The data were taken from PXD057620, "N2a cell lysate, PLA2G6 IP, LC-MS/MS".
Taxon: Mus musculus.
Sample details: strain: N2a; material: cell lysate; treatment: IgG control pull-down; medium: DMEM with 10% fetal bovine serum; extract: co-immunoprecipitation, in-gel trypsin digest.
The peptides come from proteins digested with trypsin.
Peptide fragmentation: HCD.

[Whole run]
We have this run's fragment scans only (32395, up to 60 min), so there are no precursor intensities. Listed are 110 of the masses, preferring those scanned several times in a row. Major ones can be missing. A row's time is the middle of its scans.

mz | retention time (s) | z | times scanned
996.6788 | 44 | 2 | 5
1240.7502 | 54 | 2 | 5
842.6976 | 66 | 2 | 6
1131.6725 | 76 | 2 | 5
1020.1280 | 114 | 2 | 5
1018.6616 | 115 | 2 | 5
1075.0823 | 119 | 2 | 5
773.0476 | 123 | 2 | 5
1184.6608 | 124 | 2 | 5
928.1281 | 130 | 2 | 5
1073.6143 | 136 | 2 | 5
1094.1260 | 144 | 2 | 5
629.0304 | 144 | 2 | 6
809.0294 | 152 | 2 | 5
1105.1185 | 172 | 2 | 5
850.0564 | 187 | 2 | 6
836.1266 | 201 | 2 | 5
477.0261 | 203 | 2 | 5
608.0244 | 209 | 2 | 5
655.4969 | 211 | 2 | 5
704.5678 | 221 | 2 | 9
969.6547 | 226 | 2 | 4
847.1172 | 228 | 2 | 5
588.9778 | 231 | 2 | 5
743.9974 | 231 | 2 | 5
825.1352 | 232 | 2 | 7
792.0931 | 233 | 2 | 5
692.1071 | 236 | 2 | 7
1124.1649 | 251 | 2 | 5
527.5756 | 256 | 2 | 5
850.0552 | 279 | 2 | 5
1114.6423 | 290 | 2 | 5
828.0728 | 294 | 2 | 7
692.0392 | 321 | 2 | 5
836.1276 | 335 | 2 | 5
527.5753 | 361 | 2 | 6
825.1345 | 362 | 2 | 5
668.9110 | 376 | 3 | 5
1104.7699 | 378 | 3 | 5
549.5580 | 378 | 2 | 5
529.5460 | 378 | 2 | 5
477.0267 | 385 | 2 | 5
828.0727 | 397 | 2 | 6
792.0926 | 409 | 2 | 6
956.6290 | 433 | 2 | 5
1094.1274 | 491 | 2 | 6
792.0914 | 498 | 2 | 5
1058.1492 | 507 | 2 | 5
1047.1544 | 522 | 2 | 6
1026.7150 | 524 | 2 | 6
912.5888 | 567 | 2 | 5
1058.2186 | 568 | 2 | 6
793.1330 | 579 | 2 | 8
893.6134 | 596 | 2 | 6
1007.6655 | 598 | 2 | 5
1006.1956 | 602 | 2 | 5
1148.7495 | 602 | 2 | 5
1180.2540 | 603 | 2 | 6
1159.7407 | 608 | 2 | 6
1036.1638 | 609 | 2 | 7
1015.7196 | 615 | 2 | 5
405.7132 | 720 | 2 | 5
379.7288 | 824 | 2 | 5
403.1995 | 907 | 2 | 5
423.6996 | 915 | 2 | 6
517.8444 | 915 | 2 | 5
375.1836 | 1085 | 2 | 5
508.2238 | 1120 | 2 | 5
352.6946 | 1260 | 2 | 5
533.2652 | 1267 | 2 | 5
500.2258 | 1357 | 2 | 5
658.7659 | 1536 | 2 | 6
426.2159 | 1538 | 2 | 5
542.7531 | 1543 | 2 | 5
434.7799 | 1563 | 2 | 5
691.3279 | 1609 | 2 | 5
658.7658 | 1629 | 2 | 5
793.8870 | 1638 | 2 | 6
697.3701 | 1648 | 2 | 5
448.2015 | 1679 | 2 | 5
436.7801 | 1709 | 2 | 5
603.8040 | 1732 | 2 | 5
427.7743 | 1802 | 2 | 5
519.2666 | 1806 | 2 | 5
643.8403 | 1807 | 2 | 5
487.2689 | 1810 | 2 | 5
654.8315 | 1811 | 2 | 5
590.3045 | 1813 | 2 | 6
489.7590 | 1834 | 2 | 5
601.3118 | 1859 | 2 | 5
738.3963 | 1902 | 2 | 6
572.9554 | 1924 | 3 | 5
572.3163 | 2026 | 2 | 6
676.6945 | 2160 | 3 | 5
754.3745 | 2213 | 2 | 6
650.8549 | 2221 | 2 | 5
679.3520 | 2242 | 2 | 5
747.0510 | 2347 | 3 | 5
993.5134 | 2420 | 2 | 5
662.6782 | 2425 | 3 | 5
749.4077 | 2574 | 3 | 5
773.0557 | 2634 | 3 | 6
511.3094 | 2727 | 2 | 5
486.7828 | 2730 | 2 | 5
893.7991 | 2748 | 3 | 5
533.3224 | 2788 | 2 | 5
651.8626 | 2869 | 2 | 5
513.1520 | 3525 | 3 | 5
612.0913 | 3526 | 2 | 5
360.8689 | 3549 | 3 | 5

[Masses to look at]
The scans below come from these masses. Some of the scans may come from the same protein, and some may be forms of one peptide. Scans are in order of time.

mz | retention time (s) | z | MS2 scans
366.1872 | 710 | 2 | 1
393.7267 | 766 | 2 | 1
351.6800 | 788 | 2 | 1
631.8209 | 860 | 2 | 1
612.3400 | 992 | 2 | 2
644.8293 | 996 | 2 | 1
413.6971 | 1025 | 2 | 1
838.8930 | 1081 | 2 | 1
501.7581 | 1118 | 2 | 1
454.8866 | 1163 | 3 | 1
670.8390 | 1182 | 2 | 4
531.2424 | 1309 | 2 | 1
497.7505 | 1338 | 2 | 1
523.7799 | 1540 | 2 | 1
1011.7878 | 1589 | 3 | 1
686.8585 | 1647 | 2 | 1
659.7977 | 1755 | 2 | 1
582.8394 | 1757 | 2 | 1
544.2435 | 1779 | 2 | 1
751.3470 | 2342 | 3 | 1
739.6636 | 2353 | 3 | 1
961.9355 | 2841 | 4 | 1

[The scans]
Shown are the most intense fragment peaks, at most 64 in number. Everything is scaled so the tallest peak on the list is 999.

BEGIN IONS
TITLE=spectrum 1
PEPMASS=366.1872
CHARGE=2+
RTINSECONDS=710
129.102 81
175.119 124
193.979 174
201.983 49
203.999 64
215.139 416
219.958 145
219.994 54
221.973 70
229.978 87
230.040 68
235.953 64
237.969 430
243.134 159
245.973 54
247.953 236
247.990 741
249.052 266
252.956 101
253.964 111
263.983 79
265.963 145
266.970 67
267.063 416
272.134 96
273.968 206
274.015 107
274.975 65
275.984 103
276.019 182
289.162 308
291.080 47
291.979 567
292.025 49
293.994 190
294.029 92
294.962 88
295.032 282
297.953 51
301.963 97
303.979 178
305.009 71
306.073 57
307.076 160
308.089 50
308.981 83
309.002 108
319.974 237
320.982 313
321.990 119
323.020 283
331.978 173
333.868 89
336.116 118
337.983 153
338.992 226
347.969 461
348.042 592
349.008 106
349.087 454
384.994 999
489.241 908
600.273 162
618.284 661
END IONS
Possible identities:
1. LEGGAER (0.80)
2. none of these (0.20)
Source protein: H1.10 linker histone (H1f10, A0A991ENW0), if the peptide is right
Peak labels:
- y1, 175.119
- y5, 489.241
- y6, 618.284
- b2, 243.134
- y6-H2O, 600.273
- a2, 215.139

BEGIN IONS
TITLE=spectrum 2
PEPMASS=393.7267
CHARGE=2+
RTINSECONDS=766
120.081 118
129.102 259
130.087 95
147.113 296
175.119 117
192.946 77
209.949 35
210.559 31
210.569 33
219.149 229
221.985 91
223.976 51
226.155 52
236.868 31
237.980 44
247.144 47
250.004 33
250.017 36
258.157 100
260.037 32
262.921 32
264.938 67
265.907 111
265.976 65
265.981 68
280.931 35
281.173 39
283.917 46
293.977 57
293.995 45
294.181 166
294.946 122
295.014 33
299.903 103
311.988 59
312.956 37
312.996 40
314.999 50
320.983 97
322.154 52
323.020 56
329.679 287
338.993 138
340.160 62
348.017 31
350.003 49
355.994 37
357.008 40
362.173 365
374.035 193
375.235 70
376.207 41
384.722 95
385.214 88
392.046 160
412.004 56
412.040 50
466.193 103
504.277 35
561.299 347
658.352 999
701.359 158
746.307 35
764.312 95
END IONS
Possible identities:
1. KPGETVR (0.95)
Source protein: MRP5 (Ighv9-4, Q925S1)
Peak labels:
- y1, 175.119
- y3, 375.235
- y4, 504.277
- y5, 561.299
- y6, 658.352
- y6^2, 329.679
- b2, 226.155
- precursor-H2O^2, 384.722
- precursor-NH3^2, 385.214

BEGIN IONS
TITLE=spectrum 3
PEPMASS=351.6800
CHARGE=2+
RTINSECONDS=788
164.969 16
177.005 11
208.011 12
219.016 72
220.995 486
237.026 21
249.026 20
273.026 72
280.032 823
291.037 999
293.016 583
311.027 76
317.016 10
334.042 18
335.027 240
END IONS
Possible identities: not identified

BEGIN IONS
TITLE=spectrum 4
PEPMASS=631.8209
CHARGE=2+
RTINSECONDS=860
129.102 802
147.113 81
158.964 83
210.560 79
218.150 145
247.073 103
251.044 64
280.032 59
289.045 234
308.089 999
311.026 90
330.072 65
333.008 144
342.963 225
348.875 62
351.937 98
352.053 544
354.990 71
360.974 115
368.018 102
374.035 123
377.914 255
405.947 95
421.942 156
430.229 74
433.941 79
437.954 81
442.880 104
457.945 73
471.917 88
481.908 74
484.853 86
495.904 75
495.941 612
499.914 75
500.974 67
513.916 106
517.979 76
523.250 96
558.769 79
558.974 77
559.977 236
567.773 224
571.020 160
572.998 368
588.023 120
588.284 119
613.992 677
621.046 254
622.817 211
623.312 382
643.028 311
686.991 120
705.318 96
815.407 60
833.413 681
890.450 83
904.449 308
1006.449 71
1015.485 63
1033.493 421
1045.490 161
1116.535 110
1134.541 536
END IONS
Possible identities:
1. KTEAPAAAGPEAK + a sodium ion in place of a proton (+21.982 Da) (site open) (0.90)
Source protein: Brain acid soluble protein 1 (Basp1, Q91XV3)
Peak labels:
- y1, 147.113
- y2, 218.150
- y5, 523.250
- y9, 833.413
- y10, 904.449
- y11, 1033.493
- y12, 1134.541
- y12^2, 567.773
- b4, 430.229
- b11, 1045.490
- b12, 1116.535
- b12^2, 558.769
- y1-H2O, 129.102
- y9-H2O, 815.407
- y11-H2O, 1015.485
- precursor-H2O^2, 622.817
- precursor-NH3^2, 623.312

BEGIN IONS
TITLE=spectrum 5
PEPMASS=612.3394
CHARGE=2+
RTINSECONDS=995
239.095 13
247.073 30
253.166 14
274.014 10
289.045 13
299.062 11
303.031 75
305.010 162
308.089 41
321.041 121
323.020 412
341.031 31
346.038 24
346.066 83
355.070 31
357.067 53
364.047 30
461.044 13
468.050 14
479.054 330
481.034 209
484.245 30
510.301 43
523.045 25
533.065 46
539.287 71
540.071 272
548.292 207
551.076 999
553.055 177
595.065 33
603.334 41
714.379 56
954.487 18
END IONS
Possible identities: no reliable match

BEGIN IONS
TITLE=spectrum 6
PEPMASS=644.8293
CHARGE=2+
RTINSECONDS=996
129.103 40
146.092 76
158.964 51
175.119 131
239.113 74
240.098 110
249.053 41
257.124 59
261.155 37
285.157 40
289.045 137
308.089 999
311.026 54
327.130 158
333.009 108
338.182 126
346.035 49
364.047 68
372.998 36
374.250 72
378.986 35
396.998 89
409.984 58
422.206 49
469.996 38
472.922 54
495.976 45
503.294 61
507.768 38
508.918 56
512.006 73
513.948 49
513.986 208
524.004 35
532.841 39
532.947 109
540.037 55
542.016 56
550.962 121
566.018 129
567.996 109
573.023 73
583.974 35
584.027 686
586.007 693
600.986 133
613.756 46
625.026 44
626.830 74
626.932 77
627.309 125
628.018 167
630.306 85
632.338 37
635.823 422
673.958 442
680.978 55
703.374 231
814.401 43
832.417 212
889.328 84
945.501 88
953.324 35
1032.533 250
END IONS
Possible identities:
1. QQSLEAEEAKR (0.99)
Source protein: Drebrin (Dbn1, Q9QXS6)
Peak labels:
- y1, 175.119
- y3, 374.250
- y4, 503.294
- y5, 632.338
- y6, 703.374
- y7, 832.417
- y8, 945.501
- y9, 1032.533
- b2, 257.124
- y7-H2O, 814.401
- y9-H2O^2, 507.768
- b2-H2O, 239.113
- b2-NH3, 240.098
- b3-NH3, 327.130
- precursor-H2O^2, 635.823

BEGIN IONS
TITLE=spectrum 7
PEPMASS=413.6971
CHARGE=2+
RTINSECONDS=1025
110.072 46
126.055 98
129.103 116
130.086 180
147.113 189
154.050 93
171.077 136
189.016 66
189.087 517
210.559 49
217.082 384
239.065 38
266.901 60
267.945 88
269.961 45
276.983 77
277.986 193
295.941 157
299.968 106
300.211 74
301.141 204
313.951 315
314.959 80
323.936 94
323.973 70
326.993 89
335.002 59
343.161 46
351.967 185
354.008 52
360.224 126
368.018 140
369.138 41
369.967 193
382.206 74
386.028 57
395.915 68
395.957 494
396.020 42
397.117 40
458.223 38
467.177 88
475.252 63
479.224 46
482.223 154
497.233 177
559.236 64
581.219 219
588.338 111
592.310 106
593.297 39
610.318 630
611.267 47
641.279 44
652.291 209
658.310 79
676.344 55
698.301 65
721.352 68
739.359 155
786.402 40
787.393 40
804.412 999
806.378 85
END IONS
Possible identities:
1. SEIDNVK and a sodium ion in place of a proton (+21.982 Da), position not fixed by the fragments (0.90)
Source protein: Keratin, type II cytoskeletal 1 (KRT1, P04264, Homo sapiens) (or a close relative), a common contaminant
Peak labels:
- y1, 147.113
- y3, 360.224
- y4, 497.233
- y5, 610.318
- y6, 739.359
- b2, 217.082
- b4, 467.177
- b5, 581.219
- y1-H2O, 129.103
- y1-NH3, 130.086
- y4-H2O, 479.224
- y5-H2O, 592.310
- y6-H2O, 721.352
- a2, 189.087

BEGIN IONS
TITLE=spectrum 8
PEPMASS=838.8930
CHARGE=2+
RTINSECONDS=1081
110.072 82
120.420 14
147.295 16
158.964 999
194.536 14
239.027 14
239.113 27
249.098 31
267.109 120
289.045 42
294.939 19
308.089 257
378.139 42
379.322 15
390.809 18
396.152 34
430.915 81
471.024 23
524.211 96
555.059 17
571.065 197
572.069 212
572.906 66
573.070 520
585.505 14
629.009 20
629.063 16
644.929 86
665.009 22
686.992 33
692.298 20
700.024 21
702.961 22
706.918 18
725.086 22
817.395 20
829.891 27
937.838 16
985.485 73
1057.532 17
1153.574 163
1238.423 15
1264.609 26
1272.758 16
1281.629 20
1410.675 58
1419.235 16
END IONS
Possible identities:
1. HEEQPAPAYEVHNR (0.90)
Source protein: Tight junction protein 1 (Tjp1, P39447)
Peak labels:
- y6, 817.395
- y8, 985.485
- y10, 1153.574
- y11, 1281.629
- y12, 1410.675
- b2, 267.109
- b3, 396.152
- b4, 524.211
- b6, 692.298
- y11-NH3, 1264.609
- b2-H2O, 249.098
- b3-H2O, 378.139
- a2, 239.113
- precursor-H2O^2, 829.891
- imm. H, 110.072

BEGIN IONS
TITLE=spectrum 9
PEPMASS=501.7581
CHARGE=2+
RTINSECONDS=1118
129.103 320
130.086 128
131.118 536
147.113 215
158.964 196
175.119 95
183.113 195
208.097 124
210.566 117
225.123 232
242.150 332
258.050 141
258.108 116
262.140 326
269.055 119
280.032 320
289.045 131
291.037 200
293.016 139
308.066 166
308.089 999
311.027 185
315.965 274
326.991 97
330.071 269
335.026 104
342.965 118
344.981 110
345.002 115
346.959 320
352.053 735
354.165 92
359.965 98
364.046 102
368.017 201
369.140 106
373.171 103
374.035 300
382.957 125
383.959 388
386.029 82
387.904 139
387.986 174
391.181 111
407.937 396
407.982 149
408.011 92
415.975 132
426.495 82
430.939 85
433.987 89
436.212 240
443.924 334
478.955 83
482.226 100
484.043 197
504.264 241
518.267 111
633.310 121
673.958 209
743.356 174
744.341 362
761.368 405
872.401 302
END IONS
Possible identities:
1. LQQELEDK (0.99)
Source protein: Unconventional myosin-XVIIIa (Myo18a, Q9JMH9)
Peak labels:
- y1, 147.113
- y2, 262.140
- y3, 391.181
- y4, 504.264
- y5, 633.310
- y6, 761.368
- b2, 242.150
- y1-H2O, 129.103
- y1-NH3, 130.086
- y3-H2O, 373.171
- y6-H2O, 743.356
- y6-NH3, 744.341
- y7-NH3, 872.401
- y7-H2O^2, 436.212
- b2-NH3, 225.123
- b4-NH3, 482.226

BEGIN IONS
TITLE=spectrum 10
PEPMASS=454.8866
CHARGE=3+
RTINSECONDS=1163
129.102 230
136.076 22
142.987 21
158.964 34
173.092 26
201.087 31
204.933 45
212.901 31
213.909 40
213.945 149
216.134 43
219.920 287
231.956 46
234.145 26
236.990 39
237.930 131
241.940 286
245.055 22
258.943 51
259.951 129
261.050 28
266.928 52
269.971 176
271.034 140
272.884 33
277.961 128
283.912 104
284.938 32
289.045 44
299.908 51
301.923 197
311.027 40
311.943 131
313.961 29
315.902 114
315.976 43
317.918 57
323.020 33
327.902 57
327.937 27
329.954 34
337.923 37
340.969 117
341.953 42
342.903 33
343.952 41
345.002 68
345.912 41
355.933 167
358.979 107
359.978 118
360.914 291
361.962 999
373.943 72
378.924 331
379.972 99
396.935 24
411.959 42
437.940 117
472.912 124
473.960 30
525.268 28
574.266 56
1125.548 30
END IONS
Possible identities: unknown

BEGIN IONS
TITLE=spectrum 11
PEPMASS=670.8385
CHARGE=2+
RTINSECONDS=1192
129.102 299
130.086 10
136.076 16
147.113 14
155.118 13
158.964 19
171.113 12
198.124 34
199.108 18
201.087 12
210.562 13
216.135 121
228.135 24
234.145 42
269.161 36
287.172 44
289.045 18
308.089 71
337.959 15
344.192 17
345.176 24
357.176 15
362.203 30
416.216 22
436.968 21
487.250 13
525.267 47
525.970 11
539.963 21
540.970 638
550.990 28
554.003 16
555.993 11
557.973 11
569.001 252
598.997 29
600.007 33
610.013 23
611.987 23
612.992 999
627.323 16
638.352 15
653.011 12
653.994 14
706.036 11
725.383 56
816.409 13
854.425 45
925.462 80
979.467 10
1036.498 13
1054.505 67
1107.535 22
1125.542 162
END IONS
Possible identities:
1. SKAEAESLYQSK (0.99)
Source protein: Keratin, type II cytoskeletal 1 (KRT1, P04264, Homo sapiens) (or a close relative), a common contaminant
Peak labels:
- y1, 147.113
- y2, 234.145
- y3, 362.203
- y4, 525.267
- y5, 638.352
- y6, 725.383
- y7, 854.425
- y8, 925.462
- y9, 1054.505
- y10, 1125.542
- y11^2, 627.323
- b2, 216.135
- b3, 287.172
- b4, 416.216
- b5, 487.250
- b8, 816.409
- b9, 979.467
- b10, 1107.535
- y1-H2O, 129.102
- y1-NH3, 130.086
- y3-H2O, 344.192
- y3-NH3, 345.176
- y9-H2O, 1036.498
- b2-H2O, 198.124
- b2-NH3, 199.108
- b3-H2O, 269.161
- imm. Y, 136.076

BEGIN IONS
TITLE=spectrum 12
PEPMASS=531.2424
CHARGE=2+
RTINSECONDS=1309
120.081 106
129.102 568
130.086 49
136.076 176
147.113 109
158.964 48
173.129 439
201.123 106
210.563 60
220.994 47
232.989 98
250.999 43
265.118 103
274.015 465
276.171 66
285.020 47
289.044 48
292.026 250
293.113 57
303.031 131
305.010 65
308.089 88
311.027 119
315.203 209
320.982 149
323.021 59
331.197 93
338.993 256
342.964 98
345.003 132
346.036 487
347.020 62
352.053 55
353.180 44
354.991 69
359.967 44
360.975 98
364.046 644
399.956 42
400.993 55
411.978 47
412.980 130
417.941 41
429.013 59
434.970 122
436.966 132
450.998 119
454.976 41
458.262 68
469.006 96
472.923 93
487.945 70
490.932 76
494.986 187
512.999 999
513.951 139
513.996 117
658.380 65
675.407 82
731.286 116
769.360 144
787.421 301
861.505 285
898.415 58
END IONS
Possible identities:
1. YESLTDPSK, carrying a sodium ion in place of a proton (+21.982 Da) at an undetermined site (0.40)
2. none of these (0.60)
Source protein: Heat shock protein HSP 90-beta (Hsp90ab1, P11499) (or a close relative), if the peptide is right
Peak labels:
- y1, 147.113
- y3, 331.197
- y8, 898.415
- b2, 293.113
- b6, 731.286
- y1-H2O, 129.102
- y1-NH3, 130.086
- a2, 265.118
- imm. Y, 136.076

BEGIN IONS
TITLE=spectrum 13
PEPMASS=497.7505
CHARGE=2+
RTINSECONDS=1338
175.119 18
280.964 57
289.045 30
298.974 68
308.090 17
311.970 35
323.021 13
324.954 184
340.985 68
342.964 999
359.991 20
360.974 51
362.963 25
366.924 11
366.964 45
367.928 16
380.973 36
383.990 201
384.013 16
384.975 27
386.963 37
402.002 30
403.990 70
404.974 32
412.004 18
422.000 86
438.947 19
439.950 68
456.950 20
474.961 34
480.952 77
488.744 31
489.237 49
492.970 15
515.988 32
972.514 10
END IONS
Possible identities: none found

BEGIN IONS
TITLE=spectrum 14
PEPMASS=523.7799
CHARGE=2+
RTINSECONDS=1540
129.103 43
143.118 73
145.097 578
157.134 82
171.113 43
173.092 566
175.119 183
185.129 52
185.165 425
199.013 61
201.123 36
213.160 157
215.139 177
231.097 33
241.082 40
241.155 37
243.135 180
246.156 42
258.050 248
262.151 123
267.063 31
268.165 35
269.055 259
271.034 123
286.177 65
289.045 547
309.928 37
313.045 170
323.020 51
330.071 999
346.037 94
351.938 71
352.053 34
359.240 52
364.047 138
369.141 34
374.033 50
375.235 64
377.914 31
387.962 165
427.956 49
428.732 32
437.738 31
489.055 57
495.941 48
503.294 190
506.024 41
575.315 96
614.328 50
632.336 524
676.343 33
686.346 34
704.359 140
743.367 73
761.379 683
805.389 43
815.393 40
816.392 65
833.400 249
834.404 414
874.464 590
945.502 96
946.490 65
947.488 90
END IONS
Possible identities:
1. TALEEQLSR (0.99)
Source protein: Unconventional myosin-XVIIIa (Myo18a, Q9JMH9)
Peak labels:
- y1, 175.119
- y2, 262.151
- y3, 375.235
- y4, 503.294
- y5, 632.336
- y6, 761.379
- y7, 874.464
- y7^2, 437.738
- y8, 945.502
- b2, 173.092
- b3, 286.177
- y5-H2O, 614.328
- y6-H2O, 743.367
- y7-H2O^2, 428.732
- b3-H2O, 268.165
- a2, 145.097

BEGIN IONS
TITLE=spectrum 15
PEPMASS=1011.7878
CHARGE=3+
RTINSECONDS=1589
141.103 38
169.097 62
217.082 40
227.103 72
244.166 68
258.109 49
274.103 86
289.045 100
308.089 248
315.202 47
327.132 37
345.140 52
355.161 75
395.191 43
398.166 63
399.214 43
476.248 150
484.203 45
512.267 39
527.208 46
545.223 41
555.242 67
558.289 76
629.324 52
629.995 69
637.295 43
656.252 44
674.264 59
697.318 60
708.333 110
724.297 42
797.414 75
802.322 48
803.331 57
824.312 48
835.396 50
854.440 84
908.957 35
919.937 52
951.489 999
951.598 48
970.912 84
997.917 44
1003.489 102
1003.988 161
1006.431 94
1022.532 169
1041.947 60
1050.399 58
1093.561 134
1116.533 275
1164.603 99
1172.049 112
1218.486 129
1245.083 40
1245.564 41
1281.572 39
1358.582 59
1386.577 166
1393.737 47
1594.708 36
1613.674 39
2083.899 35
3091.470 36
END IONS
Possible identities:
1. SEGAAEEQPEPAPAPEQEAAAPGPAAGGEAPK plus a sodium ion in place of a proton (+21.982 Da), site not determined (0.90)
Source protein: Brain acid soluble protein 1 (Basp1, Q91XV3)
Peak labels:
- y2, 244.166
- y3, 315.202
- y6, 558.289
- y7, 629.324
- y9, 797.414
- y9^2, 399.214
- y10, 854.440
- y11, 951.489
- y11^2, 476.248
- y12, 1022.532
- y13, 1093.561
- y14, 1164.603
- y24^2, 1116.533
- y26^2, 1245.083
- b2, 217.082
- b3, 274.103
- b4, 345.140
- b6, 545.223
- b7, 674.264
- b8, 802.322
- b10, 1050.399
- b12, 1218.486
- b14, 1386.577
- y25-NH3^2, 1172.049
- b4-H2O, 327.132
- b5-H2O, 398.166
- b6-H2O, 527.208
- b7-H2O, 656.252
- a14, 1358.582
- int. PA-CO, 141.103
- int. PA, 169.097
- int. PE, 227.103
- int. EQ, 258.109
- int. EQP, 355.161
- int. PAPE, 395.191
- int. EEQP, 484.203
- int. PEQEA, 555.242

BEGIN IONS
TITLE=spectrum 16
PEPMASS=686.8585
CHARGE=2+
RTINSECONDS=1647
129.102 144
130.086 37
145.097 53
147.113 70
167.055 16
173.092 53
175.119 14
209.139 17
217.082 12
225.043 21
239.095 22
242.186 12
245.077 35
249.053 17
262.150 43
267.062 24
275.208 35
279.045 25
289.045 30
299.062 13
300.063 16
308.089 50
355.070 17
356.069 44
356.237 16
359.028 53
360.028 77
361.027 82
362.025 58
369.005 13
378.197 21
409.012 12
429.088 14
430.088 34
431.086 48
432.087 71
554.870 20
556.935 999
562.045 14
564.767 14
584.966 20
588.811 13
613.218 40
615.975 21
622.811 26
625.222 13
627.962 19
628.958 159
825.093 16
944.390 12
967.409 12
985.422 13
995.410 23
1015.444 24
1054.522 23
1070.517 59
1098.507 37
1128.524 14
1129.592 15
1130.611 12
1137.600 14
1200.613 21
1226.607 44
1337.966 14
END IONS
Possible identities:
1. TAAENEFVTLKK, carrying a sodium ion in place of a proton (+21.982 Da) at an undetermined site (0.40)
2. none of these (0.60)
Source protein: Keratin, type II cytoskeletal 6A (KRT6A, P02538, Homo sapiens) (or a close relative), a common contaminant, if the peptide is right
Peak labels:
- y1, 147.113
- y2, 275.208
- y9, 1129.592
- y10, 1200.613
- b2, 173.092
- b9, 985.422
- b10, 1098.507
- b11, 1226.607
- y1-H2O, 129.102
- y1-NH3, 130.086
- b9-H2O, 967.409
- a2, 145.097
- a10, 1070.517

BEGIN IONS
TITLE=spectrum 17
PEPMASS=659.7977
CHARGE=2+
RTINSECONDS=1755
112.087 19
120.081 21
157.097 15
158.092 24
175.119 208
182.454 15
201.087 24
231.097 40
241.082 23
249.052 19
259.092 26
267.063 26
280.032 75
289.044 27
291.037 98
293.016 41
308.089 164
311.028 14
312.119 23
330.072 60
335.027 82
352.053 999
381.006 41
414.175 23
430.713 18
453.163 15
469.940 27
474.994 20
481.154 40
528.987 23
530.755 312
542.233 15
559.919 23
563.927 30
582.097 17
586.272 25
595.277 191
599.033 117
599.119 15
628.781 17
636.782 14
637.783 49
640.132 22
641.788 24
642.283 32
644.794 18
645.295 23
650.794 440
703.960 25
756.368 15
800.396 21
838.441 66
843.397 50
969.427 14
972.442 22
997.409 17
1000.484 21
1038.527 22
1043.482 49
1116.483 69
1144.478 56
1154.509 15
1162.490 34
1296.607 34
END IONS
Possible identities: no reliable match

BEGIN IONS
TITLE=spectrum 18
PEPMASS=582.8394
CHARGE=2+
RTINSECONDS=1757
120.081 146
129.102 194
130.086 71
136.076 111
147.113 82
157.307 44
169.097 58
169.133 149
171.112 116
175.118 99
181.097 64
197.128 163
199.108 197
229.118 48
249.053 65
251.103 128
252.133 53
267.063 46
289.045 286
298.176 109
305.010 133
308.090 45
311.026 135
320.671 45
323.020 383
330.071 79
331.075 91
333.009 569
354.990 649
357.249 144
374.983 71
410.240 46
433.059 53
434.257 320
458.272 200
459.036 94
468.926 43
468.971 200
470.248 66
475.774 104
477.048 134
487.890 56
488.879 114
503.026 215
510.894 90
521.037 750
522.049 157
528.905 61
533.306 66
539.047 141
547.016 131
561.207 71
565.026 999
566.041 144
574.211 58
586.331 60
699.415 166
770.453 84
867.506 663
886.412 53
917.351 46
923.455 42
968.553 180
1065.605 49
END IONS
Possible identities:
1. VPTPALQPVSR (0.99)
Source protein: Signal-induced proliferation-associated 1-like protein 2 (Sipa1l2, Q80TE4)
Peak labels:
- y1, 175.118
- y4, 458.272
- y5, 586.331
- y6, 699.415
- y7, 770.453
- y8, 867.506
- y8^2, 434.257
- y9, 968.553
- y10, 1065.605
- y10^2, 533.306
- b2, 197.128
- b3, 298.176
- y9-H2O^2, 475.774
- a2, 169.133
- int. PALQ, 410.240

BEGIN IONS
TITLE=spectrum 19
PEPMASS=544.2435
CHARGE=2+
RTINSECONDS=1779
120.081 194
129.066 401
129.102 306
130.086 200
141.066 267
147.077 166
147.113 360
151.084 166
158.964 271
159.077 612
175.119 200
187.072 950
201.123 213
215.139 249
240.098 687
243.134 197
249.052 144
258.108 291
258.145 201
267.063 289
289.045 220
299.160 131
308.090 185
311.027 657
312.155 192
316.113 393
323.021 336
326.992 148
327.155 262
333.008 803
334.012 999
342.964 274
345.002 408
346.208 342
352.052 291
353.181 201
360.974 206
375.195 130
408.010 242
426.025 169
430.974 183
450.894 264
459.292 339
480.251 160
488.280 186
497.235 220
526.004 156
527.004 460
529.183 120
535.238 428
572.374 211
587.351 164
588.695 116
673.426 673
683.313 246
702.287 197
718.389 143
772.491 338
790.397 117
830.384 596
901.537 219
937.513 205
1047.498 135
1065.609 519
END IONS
Possible identities:
1. EQFWEQAK, carrying a sodium ion in place of a proton (+21.982 Da) at an undetermined site (0.90)
Source protein: Drebrin (Dbn1, Q9QXS6)
Peak labels:
- y1, 147.113
- y3, 346.208
- y4, 497.235
- y5, 683.313
- y6, 830.384
- b2, 258.108
- y1-H2O, 129.102
- y1-NH3, 130.086
- y2-NH3, 201.123
- b2-H2O, 240.098
- precursor-H2O^2, 535.238
- imm. F, 120.081

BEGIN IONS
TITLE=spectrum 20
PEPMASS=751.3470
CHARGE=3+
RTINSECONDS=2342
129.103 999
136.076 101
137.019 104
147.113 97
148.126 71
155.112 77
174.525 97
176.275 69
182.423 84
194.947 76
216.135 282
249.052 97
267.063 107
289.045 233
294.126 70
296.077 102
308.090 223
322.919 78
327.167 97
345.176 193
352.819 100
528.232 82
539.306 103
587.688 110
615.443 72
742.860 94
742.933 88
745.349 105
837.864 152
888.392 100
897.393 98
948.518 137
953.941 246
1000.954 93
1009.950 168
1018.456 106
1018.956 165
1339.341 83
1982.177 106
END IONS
Possible identities: no peptide assigned

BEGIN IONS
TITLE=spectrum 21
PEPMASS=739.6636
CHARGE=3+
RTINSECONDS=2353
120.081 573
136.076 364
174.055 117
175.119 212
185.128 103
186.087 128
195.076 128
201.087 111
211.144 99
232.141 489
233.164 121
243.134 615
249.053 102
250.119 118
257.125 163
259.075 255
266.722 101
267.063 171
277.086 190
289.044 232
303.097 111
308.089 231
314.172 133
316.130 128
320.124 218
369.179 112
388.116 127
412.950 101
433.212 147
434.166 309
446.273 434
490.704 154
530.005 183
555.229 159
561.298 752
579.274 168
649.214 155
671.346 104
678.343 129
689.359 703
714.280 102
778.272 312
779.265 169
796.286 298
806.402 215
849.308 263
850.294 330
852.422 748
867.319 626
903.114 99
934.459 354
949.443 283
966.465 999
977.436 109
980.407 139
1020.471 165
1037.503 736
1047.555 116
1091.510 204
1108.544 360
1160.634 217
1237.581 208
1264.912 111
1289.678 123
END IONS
Possible identities:
1. EM(+15.99)EENFALEAANYQDTIGR (0.99)
Source protein: Vimentin (Vim, P20152)
Peak labels:
- y1, 175.119
- y2, 232.141
- y4, 446.273
- y5, 561.298
- y6, 689.359
- y7, 852.422
- y8, 966.465
- y9, 1037.503
- y10, 1108.544
- y11, 1237.581
- b2, 277.086
- b5, 649.214
- b6, 796.286
- b7, 867.319
- b8, 980.407
- y6-H2O, 671.346
- y8-NH3, 949.443
- y9-NH3, 1020.471
- y10-NH3, 1091.510
- b2-H2O, 259.075
- b3-H2O, 388.116
- b6-H2O, 778.272
- b7-H2O, 849.308
- b7-NH3, 850.294
- int. AL, 185.128
- int. AN, 186.087
- int. EA, 201.087
- int. LE, 243.134
- int. AAN, 257.125
- int. ALE, 314.172
- imm. F, 120.081
- imm. Y, 136.076

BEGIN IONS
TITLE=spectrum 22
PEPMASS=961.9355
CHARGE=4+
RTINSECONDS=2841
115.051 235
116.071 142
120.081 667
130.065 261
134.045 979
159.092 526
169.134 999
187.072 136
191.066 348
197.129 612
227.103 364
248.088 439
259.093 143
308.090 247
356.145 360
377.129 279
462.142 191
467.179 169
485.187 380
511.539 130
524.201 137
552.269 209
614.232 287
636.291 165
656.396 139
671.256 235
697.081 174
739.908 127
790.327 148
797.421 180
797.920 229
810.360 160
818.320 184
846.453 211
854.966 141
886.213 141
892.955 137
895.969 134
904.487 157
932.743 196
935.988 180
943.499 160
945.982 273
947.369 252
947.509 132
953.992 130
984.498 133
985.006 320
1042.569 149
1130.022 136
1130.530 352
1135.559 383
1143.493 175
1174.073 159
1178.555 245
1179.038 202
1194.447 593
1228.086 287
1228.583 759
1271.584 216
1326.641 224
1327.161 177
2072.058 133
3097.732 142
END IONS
Possible identities:
1. VPPPVFYNKPPEIDITC(+57.02)WDADPVPEEEEGFEGGD (0.90)
Source protein: Drebrin (Dbn1, Q9QXS6)
Peak labels:
- y1, 134.045
- y2, 191.066
- y3, 248.088
- y4, 377.129
- y5, 524.201
- y11, 1194.447
- b2, 197.129
- b9, 1042.569
- b13^2, 739.908
- b14^2, 797.421
- b16^2, 904.487
- b17^2, 984.498
- b21^2, 1228.086
- b16-NH3^2, 895.969
- a2, 169.134
- int. PEE, 356.145
- int. C(+57.02)WD, 462.142
- int. PEEE, 485.187
- int. PPEID, 552.269
- int. PEEEE, 614.232
- int. PEEEEG, 671.256
- imm. F, 120.081
- imm. W, 159.092
- b14^2 isotope, 797.920
- b21^2 isotope, 1228.583

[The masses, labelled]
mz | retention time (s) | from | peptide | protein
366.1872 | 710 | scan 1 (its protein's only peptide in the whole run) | LEGGAER (uncertain) | H1f10, if the peptide is right (rests on one peptide)
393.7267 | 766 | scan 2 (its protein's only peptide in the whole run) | KPGETVR | Ighv9-4 (rests on one peptide)
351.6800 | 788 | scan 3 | not assigned | -
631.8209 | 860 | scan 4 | KTEAPAAAGPEAK with a sodium ion in place of a proton (+21.982 Da) (unlocalised) | Basp1
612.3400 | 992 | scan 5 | not assigned | -
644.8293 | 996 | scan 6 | QQSLEAEEAKR | Dbn1
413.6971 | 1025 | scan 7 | SEIDNVK + a sodium ion in place of a proton (+21.982 Da) (site open) | KRT1 of Homo sapiens (or a close relative), a contaminant
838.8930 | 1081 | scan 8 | HEEQPAPAYEVHNR | Tjp1
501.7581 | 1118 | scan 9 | LQQELEDK | Myo18a
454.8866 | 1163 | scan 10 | not assigned | -
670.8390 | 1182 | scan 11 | SKAEAESLYQSK | KRT1 of Homo sapiens (or a close relative), a contaminant
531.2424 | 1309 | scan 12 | YESLTDPSK plus a sodium ion in place of a proton (+21.982 Da), site not determined (only a guess) | Hsp90ab1 (or a close relative), if the peptide is right
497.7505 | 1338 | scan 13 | not assigned | -
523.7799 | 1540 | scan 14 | TALEEQLSR | Myo18a
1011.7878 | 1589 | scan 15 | SEGAAEEQPEPAPAPEQEAAAPGPAAGGEAPK + a sodium ion in place of a proton (+21.982 Da) (site open) | Basp1
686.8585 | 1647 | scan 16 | TAAENEFVTLKK and a sodium ion in place of a proton (+21.982 Da), position not fixed by the fragments (only a guess) | KRT6A of Homo sapiens (or a close relative), a contaminant, if the peptide is right
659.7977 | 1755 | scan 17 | not assigned | -
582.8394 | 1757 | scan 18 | VPTPALQPVSR | Sipa1l2
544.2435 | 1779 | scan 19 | EQFWEQAK + a sodium ion in place of a proton (+21.982 Da) (site open) | Dbn1
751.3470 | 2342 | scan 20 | not assigned | -
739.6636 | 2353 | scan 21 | EM(+15.99)EENFALEAANYQDTIGR | Vim
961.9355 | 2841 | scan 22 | VPPPVFYNKPPEIDITC(+57.02)WDADPVPEEEEGFEGGD | Dbn1

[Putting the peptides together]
- Scans 4 and 15: 2 peptides of Brain acid soluble protein 1 (Basp1, Q91XV3). These scans cover residues 92-123 and 147-159 of its 226 residues.
- Scans 6, 19 and 22: 3 peptides of Drebrin (Dbn1, Q9QXS6). These scans cover residues 178-185, 239-249 and 673-706 of its 706 residues.
- Scans 7 and 11: 2 peptides of Keratin, type II cytoskeletal 1 (KRT1, P04264, Homo sapiens), a common contaminant. These scans cover residues 365-376 and 410-416 of its 644 residues.
- Scans 9 and 14: 2 peptides of Unconventional myosin-XVIIIa (Myo18a, Q9JMH9). These scans cover residues 1385-1392 and 1724-1732 of its 2050 residues.